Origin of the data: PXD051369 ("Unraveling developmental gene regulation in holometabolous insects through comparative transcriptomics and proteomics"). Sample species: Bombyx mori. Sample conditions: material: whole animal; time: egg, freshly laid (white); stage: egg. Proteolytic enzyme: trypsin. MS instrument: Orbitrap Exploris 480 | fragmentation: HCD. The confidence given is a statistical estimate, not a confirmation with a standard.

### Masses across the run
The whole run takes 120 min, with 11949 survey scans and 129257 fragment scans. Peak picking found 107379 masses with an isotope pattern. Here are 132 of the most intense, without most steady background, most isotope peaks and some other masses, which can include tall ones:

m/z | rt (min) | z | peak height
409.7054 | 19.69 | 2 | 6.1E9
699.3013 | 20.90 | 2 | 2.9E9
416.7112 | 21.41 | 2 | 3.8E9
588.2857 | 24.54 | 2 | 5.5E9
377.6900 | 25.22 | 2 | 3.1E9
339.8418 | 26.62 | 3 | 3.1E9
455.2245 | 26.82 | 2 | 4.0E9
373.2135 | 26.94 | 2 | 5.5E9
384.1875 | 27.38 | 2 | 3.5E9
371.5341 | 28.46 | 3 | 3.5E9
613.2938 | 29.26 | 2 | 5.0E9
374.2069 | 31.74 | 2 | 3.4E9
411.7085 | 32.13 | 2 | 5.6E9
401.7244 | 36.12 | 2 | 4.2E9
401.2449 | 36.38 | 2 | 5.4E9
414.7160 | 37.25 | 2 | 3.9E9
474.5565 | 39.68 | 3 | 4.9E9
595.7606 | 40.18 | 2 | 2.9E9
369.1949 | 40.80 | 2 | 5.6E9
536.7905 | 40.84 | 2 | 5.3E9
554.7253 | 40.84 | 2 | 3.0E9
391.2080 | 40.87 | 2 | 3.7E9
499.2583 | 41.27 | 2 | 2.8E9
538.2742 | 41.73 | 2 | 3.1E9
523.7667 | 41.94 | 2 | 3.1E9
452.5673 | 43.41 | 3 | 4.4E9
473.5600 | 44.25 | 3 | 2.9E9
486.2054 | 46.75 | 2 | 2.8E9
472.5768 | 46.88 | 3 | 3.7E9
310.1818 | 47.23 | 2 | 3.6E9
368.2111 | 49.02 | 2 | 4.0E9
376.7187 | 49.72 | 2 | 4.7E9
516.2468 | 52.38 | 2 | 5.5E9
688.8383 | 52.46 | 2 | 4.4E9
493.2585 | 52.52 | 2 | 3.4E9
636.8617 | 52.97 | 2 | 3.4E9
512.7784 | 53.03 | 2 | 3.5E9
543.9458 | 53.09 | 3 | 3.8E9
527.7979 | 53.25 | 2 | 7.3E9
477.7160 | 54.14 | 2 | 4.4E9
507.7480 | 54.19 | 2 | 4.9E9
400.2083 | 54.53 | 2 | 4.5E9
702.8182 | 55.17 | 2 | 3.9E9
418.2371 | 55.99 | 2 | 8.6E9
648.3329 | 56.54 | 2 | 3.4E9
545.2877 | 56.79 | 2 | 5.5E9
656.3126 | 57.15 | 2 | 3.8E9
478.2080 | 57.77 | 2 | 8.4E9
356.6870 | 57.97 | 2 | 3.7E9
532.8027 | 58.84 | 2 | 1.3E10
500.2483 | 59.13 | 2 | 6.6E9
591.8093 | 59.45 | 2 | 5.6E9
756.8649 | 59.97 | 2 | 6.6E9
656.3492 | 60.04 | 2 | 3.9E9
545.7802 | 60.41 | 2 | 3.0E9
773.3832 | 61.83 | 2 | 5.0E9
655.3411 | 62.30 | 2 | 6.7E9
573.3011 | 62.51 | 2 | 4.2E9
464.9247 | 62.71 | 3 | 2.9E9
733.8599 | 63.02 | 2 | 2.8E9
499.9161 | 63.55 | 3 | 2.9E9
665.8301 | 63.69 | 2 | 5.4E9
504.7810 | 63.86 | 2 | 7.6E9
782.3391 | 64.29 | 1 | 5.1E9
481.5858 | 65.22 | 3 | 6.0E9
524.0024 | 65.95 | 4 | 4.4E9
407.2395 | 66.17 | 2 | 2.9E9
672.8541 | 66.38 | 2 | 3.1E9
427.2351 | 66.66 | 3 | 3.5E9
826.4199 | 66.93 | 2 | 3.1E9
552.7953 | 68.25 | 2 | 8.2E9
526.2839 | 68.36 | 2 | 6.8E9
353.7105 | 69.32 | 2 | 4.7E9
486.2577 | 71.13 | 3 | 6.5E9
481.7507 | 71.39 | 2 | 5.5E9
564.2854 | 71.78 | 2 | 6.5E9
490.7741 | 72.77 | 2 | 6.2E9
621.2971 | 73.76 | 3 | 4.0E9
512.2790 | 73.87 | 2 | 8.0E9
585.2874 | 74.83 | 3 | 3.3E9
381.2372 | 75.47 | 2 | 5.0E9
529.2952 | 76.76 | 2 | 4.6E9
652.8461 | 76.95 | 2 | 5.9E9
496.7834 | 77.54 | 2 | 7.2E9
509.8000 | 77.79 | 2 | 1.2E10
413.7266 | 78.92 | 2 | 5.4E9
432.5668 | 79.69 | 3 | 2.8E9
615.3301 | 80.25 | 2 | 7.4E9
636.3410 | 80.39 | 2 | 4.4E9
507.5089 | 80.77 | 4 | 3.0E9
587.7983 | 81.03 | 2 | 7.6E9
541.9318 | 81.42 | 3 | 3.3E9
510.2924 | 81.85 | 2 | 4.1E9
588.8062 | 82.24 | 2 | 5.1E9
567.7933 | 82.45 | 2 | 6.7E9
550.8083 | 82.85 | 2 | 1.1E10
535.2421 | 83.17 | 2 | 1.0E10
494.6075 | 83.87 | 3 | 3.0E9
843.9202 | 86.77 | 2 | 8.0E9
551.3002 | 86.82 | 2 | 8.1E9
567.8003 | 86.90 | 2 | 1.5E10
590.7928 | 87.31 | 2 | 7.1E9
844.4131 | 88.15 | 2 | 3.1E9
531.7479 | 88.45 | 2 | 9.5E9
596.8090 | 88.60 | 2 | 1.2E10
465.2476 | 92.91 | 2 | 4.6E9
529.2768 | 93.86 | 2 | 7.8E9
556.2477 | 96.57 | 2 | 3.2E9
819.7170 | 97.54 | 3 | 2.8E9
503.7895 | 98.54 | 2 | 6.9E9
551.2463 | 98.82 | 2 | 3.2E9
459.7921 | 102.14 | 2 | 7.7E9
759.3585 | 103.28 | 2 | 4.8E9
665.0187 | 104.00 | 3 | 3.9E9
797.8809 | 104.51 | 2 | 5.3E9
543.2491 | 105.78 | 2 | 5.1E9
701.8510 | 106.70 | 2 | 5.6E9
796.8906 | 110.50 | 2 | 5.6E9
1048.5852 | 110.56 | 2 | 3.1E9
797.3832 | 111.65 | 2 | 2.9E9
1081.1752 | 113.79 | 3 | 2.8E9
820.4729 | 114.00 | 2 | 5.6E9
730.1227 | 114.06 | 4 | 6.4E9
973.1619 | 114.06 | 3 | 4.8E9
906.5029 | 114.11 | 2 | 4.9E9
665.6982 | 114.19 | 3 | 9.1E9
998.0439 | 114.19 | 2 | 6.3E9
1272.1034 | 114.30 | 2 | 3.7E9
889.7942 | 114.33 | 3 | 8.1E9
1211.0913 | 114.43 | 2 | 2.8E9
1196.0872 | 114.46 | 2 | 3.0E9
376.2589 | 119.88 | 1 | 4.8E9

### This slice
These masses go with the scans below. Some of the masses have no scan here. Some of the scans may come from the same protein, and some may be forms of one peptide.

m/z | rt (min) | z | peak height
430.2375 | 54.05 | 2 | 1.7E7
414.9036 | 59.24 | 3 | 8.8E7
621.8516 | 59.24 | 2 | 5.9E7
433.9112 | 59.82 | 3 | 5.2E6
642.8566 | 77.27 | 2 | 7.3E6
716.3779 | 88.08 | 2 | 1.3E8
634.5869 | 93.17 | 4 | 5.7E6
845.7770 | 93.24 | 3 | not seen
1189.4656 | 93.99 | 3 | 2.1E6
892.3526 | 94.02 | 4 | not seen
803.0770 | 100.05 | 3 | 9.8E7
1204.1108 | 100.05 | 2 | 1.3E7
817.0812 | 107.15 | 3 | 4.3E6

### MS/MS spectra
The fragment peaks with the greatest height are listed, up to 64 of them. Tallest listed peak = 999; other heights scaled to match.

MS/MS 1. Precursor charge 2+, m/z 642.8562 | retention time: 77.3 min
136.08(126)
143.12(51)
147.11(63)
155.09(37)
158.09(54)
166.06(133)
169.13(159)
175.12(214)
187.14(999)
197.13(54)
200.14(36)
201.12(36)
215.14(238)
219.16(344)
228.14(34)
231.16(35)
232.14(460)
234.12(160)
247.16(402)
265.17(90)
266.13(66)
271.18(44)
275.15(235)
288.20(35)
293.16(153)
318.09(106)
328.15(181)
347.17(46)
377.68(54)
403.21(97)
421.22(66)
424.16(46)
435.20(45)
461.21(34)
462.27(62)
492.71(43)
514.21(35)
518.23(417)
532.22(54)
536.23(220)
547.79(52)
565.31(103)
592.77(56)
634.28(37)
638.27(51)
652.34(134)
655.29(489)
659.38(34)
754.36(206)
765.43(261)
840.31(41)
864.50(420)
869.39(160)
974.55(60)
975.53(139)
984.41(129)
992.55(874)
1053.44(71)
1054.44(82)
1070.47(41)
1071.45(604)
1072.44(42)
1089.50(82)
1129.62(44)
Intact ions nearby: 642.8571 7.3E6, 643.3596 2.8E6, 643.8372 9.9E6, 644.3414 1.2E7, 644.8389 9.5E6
Peptide call: (+42.01)-IHQVISYNLR
How sure: moderate
Protein: Serine protease nudel (692672, A0A8R2C6P3), if the peptide is right
Ion assignments: {"y1": 175.12, "y2": 288.20, "y4": 565.31, "y5": 652.34, "y6": 765.43, "y7": 864.50, "y8": 992.55, "y9": 1129.62, "b2": 293.16, "b3": 421.22, "y1-NH3": 158.09, "y2-NH3": 271.18, "y8-H2O": 974.55, "y8-NH3": 975.53, "b2-H2O": 275.15, "b3-H2O": 403.21, "a2": 265.17, "Y immonium": 136.08}

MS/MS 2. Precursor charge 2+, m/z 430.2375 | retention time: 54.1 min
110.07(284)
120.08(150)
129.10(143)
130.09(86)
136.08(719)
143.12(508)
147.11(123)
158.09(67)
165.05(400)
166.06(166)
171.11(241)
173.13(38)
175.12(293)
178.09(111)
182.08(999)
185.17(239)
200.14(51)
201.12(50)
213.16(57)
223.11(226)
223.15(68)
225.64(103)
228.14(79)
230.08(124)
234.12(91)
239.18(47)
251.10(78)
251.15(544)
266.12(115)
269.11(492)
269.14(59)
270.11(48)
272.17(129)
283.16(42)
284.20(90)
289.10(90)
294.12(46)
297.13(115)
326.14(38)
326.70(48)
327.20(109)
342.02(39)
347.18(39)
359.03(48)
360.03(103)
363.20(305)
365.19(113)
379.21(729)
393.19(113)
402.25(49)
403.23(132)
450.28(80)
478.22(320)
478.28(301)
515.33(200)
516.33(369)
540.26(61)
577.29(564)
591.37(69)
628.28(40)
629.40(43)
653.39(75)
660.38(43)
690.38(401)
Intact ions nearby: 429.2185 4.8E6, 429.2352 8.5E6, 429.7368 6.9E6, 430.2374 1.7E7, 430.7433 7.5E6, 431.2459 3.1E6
Peptide call: IHQVISY
How sure: strong
Protein: Serine protease nudel (692672, A0A8R2C6P3)
Ion assignments: {"y1": 182.08, "y2": 269.11, "b2": 251.15, "b3": 379.21, "b4": 478.28, "b5": 591.37, "y2-H2O": 251.10, "b6-H2O": 660.38, "a2": 223.15, "a4": 450.28, "int(HQV)": 365.19, "H immonium": 110.07, "Y immonium": 136.08}

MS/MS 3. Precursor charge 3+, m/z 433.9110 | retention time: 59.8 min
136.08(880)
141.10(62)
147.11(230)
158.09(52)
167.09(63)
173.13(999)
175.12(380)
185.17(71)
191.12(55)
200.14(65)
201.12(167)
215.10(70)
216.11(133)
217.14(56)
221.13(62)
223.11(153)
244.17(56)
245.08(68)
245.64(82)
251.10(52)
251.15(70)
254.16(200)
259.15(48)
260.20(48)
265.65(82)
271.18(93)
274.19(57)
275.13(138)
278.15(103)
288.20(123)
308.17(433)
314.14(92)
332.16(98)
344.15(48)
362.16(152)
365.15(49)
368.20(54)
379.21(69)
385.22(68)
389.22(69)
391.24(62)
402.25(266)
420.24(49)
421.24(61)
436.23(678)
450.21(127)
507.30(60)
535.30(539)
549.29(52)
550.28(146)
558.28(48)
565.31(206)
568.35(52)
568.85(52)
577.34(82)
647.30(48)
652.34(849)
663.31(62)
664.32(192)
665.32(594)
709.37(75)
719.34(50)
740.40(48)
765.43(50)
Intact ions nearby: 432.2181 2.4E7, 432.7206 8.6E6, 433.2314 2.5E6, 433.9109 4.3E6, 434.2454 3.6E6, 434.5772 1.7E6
Peptide call: (+57.02)-IHQVISYNLR
How sure: weak
Also possible: IH(+57.02)QVISYNLR, very weak
These differ only in where the modification sits.
Protein: Serine protease nudel (692672, A0A8R2C6P3), if the peptide is right
Ion assignments, taking the likeliest candidate: {"y1": 175.12, "y2": 288.20, "y3": 402.25, "y4": 565.31, "y5": 652.34, "y6": 765.43, "b2": 308.17, "b3": 436.23, "b4": 535.30, "y1-NH3": 158.09, "y2-NH3": 271.18, "y3-NH3": 385.22, "b4-H2O++": 259.15, "a4": 507.30, "int(IS-CO)": 173.13, "int(IS)": 201.12, "int(SY-CO)": 223.11, "int(SY)": 251.10, "int(SYN)": 365.15, "Y immonium": 136.08}

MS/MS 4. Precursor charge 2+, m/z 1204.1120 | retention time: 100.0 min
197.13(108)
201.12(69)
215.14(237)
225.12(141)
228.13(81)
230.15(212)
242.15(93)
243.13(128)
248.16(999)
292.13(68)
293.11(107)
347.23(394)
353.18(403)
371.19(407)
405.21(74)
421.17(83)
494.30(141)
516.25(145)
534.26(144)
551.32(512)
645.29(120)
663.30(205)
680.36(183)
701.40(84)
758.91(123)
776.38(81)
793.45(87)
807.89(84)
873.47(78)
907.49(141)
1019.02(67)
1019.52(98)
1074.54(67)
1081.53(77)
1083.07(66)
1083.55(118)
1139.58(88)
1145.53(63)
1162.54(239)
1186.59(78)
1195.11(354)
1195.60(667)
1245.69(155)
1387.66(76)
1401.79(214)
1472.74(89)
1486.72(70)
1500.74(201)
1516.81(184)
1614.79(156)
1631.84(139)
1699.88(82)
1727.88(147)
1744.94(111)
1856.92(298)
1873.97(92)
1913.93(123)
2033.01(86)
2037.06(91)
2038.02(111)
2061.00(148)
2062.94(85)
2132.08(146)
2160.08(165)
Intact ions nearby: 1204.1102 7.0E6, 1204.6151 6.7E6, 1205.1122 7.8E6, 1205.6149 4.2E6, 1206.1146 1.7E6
Peptide call: ELQYEIDDRPQINLEGFVTK
How sure: very strong
Protein: Serine protease nudel (692672, A0A8R2C6P3)
Ion assignments: {"y2": 248.16, "y3": 347.23, "y4": 494.30, "y5": 551.32, "y6": 680.36, "y7": 793.45, "y8": 907.49, "y11": 1245.69, "y12": 1401.79, "y12++": 701.40, "y13": 1516.81, "y13++": 758.91, "y14": 1631.84, "y15": 1744.94, "y16": 1873.97, "y17++": 1019.02, "y19++": 1139.58, "b2": 243.13, "b3": 371.19, "b4": 534.26, "b5": 663.30, "b6": 776.38, "b9": 1162.54, "b11": 1387.66, "b12": 1500.74, "b13": 1614.79, "b13++": 807.89, "b14": 1727.88, "b15": 1856.92, "b16": 1913.93, "b17": 2061.00, "b18": 2160.08, "y2-H2O": 230.15, "y18-NH3++": 1074.54, "b2-H2O": 225.12, "b3-H2O": 353.18, "b4-H2O": 516.25, "b5-H2O": 645.29, "a2": 215.14, "a12": 1472.74, "a14": 1699.88, "a17": 2033.01, "a18": 2132.08, "p-H2O++": 1195.11, "p-NH3++": 1195.60, "int(VT)": 201.12, "int(IN)": 228.13, "int(LQ)": 242.15, "int(QY)": 292.13, "int(YE)": 293.11, "int(LQY)": 405.21, "int(QYE)": 421.17, "y17++ isotope": 1019.52}

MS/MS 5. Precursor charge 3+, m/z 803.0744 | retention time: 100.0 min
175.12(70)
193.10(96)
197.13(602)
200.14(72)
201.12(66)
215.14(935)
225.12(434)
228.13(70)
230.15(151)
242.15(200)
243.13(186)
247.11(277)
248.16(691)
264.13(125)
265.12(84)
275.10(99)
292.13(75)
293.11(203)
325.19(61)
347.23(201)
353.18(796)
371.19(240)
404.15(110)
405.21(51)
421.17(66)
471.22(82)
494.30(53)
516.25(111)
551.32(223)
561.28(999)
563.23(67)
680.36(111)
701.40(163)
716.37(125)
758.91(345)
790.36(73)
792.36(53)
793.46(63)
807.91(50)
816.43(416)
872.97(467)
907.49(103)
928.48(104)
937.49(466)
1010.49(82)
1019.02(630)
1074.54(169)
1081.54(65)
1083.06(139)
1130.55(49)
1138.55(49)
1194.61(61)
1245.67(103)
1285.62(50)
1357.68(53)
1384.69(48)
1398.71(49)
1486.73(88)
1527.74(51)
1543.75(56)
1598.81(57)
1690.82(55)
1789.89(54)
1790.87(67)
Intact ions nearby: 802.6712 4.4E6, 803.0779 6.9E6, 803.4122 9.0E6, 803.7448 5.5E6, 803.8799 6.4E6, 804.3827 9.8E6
The same neutral mass as scan 4, in a different charge state and at about the same time. The peaks in common include that scan's y3, y4, y5, y6, y8, y12++, y13++ and y17++.
Peptide call: ELQYEIDDRPQINLEGFVTK
How sure: very strong
Protein: Serine protease nudel (692672, A0A8R2C6P3)
Ion assignments: {"y2": 248.16, "y3": 347.23, "y4": 494.30, "y5": 551.32, "y6": 680.36, "y8": 907.49, "y12++": 701.40, "y13++": 758.91, "y14++": 816.43, "y15++": 872.97, "y16++": 937.49, "y17++": 1019.02, "y18++": 1083.06, "b2": 243.13, "b3": 371.19, "y2-H2O": 230.15, "y14-NH3++": 807.91, "y16-H2O++": 928.48, "y18-NH3++": 1074.54, "b2-H2O": 225.12, "b3-H2O": 353.18, "b4-H2O": 516.25, "a2": 215.14, "int(IN-CO)": 200.14, "int(VT)": 201.12, "int(IN)": 228.13, "int(LQ)": 242.15, "int(QY-CO)": 264.13, "int(YE-CO)": 265.12, "int(YE-H2O)": 275.10, "int(QY)": 292.13, "int(YE)": 293.11, "int(LQY)": 405.21, "int(QYE)": 421.17}

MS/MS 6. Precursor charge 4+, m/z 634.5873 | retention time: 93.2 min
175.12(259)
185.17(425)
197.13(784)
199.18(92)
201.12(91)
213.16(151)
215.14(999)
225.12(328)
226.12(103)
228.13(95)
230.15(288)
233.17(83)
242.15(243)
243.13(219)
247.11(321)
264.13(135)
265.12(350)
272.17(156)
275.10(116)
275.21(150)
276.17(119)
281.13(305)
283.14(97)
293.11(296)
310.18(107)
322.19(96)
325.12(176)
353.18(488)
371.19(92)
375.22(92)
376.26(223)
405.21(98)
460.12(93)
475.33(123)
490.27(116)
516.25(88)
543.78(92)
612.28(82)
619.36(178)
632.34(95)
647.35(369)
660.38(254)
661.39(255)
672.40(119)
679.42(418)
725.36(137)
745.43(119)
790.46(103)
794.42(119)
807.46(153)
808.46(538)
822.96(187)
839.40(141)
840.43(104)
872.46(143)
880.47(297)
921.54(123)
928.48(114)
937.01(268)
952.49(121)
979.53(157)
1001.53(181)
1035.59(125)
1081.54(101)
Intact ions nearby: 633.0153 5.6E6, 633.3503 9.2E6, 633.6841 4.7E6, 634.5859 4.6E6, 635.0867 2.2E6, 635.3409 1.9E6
Compared with scan 4, the neutral mass is about 128.11 Da heavier. Recurring here: scan 4's b2 and b3. Shifted by that mass, divided by the ion's charge: that scan's y5 to 679.42 (y6 here), y6 to 808.46 (y7 here), y7 to 921.54 (y8 here), y8 to 1035.59 (y9 here), y13++ to 822.96 (y14++ here).
Peptide call: ELQYEIDDRPQINLEGFVTKK
How sure: strong
Protein: Serine protease nudel (692672, A0A8R2C6P3)
Ion assignments: {"y2": 275.21, "y3": 376.26, "y4": 475.33, "y6": 679.42, "y7": 808.46, "y8": 921.54, "y9": 1035.59, "y14++": 822.96, "y15++": 880.47, "y16++": 937.01, "y17++": 1001.53, "b2": 243.13, "b3": 371.19, "b2-H2O": 225.12, "b3-H2O": 353.18, "b4-H2O": 516.25, "a2": 215.14, "int(VT)": 201.12, "int(PQ)": 226.12, "int(IN)": 228.13, "int(TK)": 230.15, "int(LQ)": 242.15, "int(YE-CO)": 265.12, "int(YE-H2O)": 275.10, "int(YE)": 293.11, "int(LQY)": 405.21}

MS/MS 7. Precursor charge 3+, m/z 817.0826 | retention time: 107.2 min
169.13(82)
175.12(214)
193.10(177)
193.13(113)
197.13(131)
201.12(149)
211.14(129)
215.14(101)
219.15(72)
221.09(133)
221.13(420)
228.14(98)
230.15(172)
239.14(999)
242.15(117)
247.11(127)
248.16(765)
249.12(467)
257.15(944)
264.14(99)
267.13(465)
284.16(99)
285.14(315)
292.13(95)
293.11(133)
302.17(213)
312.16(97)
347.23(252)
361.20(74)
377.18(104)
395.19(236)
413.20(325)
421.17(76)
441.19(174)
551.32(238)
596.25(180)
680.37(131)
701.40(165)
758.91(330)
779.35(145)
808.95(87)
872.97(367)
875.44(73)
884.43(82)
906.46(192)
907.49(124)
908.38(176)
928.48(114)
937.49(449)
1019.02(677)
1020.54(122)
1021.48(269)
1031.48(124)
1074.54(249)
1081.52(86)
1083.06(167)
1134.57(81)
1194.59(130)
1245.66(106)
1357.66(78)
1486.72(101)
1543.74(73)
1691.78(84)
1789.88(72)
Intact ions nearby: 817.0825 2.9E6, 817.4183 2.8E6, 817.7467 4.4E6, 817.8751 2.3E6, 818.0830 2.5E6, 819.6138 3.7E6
Compared with scan 4, this peptide measures about 42.02 Da heavier. Recurring here: that scan's y2, y3, y5, y6, y8, y12++, y13++ and y17++. Shifted by that mass: scan 4's b2 to 285.14, b3 to 413.20.
Peptide call: (+42.01)-ELQYEIDDRPQINLEGFVTK
How sure: moderate
Protein: Serine protease nudel (692672, A0A8R2C6P3), if the peptide is right
Ion assignments: {"y2": 248.16, "y3": 347.23, "y5": 551.32, "y6": 680.37, "y8": 907.49, "y12++": 701.40, "y13++": 758.91, "y15++": 872.97, "y16++": 937.49, "y17++": 1019.02, "y18++": 1083.06, "b2": 285.14, "b3": 413.20, "y2-H2O": 230.15, "y4-NH3++": 239.14, "y16-H2O++": 928.48, "y18-NH3++": 1074.54, "b2-H2O": 267.13, "b3-H2O": 395.19, "a2": 257.15, "int(VT)": 201.12, "int(IN)": 228.14, "int(LQ)": 242.15, "int(QY-CO)": 264.14, "int(QY)": 292.13, "int(YE)": 293.11, "int(QYE)": 421.17}

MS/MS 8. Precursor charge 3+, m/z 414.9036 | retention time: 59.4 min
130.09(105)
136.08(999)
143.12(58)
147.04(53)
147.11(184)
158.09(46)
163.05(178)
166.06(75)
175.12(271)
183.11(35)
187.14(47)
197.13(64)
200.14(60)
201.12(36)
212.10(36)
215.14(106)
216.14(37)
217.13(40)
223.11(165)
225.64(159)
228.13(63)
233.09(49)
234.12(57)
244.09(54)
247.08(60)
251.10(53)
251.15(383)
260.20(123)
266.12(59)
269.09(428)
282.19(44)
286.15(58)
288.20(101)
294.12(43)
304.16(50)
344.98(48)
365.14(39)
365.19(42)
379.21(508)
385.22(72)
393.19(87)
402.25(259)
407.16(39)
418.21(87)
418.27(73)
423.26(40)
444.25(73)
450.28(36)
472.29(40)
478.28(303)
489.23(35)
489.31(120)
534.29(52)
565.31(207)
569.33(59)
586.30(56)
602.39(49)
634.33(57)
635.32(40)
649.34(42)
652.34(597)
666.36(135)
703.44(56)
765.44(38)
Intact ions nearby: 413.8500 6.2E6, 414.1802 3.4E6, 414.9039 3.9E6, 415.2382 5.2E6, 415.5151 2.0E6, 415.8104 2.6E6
Relative to scan 2, this peptide measures about 383.23 Da heavier. The peaks in common include that scan's b2, b3 and b4. Shifted by that mass: scan 2's y1 to 565.31 (y4 here), y2 to 652.34 (y5 here).
Peptide call: IHQVISYNLR
How sure: very strong
Protein: Serine protease nudel (692672, A0A8R2C6P3)
Ion assignments: {"y1": 175.12, "y2": 288.20, "y3": 402.25, "y4": 565.31, "y5": 652.34, "b2": 251.15, "b3": 379.21, "b4": 478.28, "y1-NH3": 158.09, "y3-NH3": 385.22, "y5-H2O": 634.33, "a4": 450.28, "int(IS-H2O)": 183.11, "int(QV-CO)": 200.14, "int(IS)": 201.12, "int(SY-CO)": 223.11, "int(QV)": 228.13, "int(SY-H2O)": 233.09, "int(SY)": 251.10, "int(HQ)": 266.12, "int(SYN)": 365.14, "int(HQV)": 365.19, "Y immonium": 136.08}

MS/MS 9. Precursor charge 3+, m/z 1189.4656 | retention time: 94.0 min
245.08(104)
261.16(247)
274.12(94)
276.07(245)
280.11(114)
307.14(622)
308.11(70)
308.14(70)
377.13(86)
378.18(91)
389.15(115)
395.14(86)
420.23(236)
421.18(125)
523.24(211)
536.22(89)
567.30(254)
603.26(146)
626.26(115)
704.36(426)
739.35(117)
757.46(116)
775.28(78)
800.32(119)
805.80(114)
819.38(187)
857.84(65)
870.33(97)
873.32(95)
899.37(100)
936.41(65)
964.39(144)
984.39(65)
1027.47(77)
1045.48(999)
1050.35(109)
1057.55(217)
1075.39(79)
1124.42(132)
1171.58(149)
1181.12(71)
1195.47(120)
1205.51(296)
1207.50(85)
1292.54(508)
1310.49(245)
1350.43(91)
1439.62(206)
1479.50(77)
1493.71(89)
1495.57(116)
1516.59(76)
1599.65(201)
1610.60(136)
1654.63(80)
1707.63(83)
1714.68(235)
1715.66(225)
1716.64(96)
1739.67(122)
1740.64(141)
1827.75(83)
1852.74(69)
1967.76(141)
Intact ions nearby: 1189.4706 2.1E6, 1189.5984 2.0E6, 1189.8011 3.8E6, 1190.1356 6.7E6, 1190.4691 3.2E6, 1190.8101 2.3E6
Peptide call: FLC(+57.02)DGSFHC(+57.02)ADGQDELDC(+57.02)FSC(+57.02)PEDHFLC(+57.02)K
How sure: very strong
Protein: Serine protease nudel (692672, A0A8R2C6P3)
Ion assignments: {"y2": 307.14, "y3": 420.23, "y4": 567.30, "y5": 704.36, "y6": 819.38, "y8": 1045.48, "y8++": 523.24, "y9": 1205.51, "y9++": 603.26, "y10": 1292.54, "y11": 1439.62, "y12": 1599.65, "y12++": 800.32, "y13": 1714.68, "y13++": 857.84, "y14": 1827.75, "b2": 261.16, "b3": 421.18, "b4": 536.22, "b8": 964.39, "b9": 1124.42, "b10": 1195.47, "b11": 1310.49, "b13": 1495.57, "b14": 1610.60, "b14++": 805.80, "b15": 1739.67, "b15++": 870.33, "b16": 1852.74, "b17": 1967.76, "b17++": 984.39, "y8-H2O": 1027.47, "a8": 936.41, "int(DE)": 245.08, "int(LC(+57.02))": 274.12, "int(C(+57.02)D)": 276.07, "int(C(+57.02)FS-H2O)": 377.13, "int(LC(+57.02)D)": 389.15, "int(C(+57.02)FS)": 395.14, "int(PEDHF)": 626.26, "int(PEDHFL)": 739.35}

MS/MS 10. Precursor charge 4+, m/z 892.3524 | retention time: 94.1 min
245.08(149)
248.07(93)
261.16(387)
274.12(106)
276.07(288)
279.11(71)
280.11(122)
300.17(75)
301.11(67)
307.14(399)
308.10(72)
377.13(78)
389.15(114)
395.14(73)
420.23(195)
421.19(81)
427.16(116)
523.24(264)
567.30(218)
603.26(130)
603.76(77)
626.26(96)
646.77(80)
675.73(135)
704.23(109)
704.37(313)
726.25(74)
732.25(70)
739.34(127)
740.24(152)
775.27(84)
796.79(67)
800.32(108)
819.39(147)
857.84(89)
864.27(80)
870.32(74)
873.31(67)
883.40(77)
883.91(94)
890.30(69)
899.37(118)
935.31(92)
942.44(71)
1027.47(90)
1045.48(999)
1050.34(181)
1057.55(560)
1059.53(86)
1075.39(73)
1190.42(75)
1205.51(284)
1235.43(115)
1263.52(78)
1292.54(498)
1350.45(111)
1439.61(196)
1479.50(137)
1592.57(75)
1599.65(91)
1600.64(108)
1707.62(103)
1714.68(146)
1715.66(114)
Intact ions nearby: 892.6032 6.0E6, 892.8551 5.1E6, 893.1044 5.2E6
The same neutral mass as scan 9, at another charge and at about the same time. Recurring here: that scan's y9, y9++, y10, y11, y12, y12++, y13 and y13++.
Peptide call: FLC(+57.02)DGSFHC(+57.02)ADGQDELDC(+57.02)FSC(+57.02)PEDHFLC(+57.02)K
How sure: strong
Protein: Serine protease nudel (692672, A0A8R2C6P3)
Ion assignments: {"y2": 307.14, "y3": 420.23, "y4": 567.30, "y6": 819.39, "y8": 1045.48, "y8++": 523.24, "y9": 1205.51, "y9++": 603.26, "y10": 1292.54, "y10++": 646.77, "y11": 1439.61, "y12": 1599.65, "y12++": 800.32, "y13": 1714.68, "y13++": 857.84, "b2": 261.16, "b3": 421.19, "b15++": 870.32, "y8-H2O": 1027.47, "b14-H2O": 1592.57, "b14-H2O++": 796.79, "int(DE)": 245.08, "int(SC(+57.02))": 248.07, "int(LC(+57.02))": 274.12, "int(C(+57.02)D)": 276.07, "int(C(+57.02)FS-H2O)": 377.13, "int(LC(+57.02)D)": 389.15, "int(C(+57.02)FS)": 395.14, "int(PEDHF)": 626.26, "int(PEDHFL)": 739.34, "y12 isotope": 1600.64}

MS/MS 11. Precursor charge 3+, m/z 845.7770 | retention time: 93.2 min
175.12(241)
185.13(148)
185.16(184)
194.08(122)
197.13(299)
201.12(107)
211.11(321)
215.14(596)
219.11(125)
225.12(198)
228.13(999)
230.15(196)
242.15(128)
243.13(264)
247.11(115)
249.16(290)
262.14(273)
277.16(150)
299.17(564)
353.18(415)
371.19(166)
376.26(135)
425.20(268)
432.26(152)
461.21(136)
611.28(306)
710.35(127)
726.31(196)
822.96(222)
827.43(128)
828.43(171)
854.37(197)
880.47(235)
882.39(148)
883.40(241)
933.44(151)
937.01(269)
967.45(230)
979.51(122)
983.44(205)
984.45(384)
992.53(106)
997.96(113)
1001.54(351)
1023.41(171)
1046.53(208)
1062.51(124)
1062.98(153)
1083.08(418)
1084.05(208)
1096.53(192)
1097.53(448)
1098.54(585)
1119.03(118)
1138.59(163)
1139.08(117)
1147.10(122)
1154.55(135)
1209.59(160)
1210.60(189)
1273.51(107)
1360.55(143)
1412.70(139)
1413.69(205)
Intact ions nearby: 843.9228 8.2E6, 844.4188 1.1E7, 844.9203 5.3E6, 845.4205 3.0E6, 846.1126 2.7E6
The same neutral mass as scan 6, in a different charge state and at about the same time. Recurring here: scan 6's b2, b3, y3, y14++, y15++, y16++ and y17++.
Peptide call: ELQYEIDDRPQINLEGFVTKK
How sure: strong
Protein: Serine protease nudel (692672, A0A8R2C6P3)
Ion assignments: {"y3": 376.26, "y14++": 822.96, "y15++": 880.47, "y16++": 937.01, "y17++": 1001.54, "y19++": 1147.10, "b2": 243.13, "b3": 371.19, "y17-H2O++": 992.53, "y19-NH3++": 1138.59, "b2-H2O": 225.12, "b3-H2O": 353.18, "a2": 215.14}
Probably mixed in: VQALEEANNDLENKIQDWYDK, charge 3, m/z 845.74; its peaks: b2 228.13, y2 262.14, b3 299.17, y3 425.20, y4 611.28, y5 726.31, y6 854.37, y7 967.45, y9 1209.59

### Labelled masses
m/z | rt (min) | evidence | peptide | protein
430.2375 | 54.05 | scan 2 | IHQVISY | Serine protease nudel (A0A8R2C6P3)
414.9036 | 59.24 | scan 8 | IHQVISYNLR | Serine protease nudel (A0A8R2C6P3)
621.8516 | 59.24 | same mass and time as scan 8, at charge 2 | IHQVISYNLR | Serine protease nudel (A0A8R2C6P3)
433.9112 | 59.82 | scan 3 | (+57.02)-IHQVISYNLR (only a guess) | Serine protease nudel (A0A8R2C6P3), if the peptide is right
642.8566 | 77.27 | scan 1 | (+42.01)-IHQVISYNLR (uncertain) | Serine protease nudel (A0A8R2C6P3), if the peptide is right
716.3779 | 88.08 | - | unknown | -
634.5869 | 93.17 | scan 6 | ELQYEIDDRPQINLEGFVTKK | Serine protease nudel (A0A8R2C6P3)
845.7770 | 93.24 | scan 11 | ELQYEIDDRPQINLEGFVTKK | Serine protease nudel (A0A8R2C6P3)
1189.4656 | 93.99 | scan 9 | FLC(+57.02)DGSFHC(+57.02)ADGQDELDC(+57.02)FSC(+57.02)PEDHFLC(+57.02)K | Serine protease nudel (A0A8R2C6P3)
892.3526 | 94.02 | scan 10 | FLC(+57.02)DGSFHC(+57.02)ADGQDELDC(+57.02)FSC(+57.02)PEDHFLC(+57.02)K | Serine protease nudel (A0A8R2C6P3)
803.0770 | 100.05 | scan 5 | ELQYEIDDRPQINLEGFVTK | Serine protease nudel (A0A8R2C6P3)
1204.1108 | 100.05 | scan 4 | ELQYEIDDRPQINLEGFVTK | Serine protease nudel (A0A8R2C6P3)
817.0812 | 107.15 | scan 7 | (+42.01)-ELQYEIDDRPQINLEGFVTK (uncertain) | Serine protease nudel (A0A8R2C6P3), if the peptide is right

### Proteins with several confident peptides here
- Scans 2, 4, 5, 6, 8, 9, 10 and 11: 5 peptides of Serine protease nudel (692672, A0A8R2C6P3). These scans cover residues 1265-1274, 1303-1331 and 1366-1386 of its 2014 residues. Scans 1, 3 and 7 may belong here too.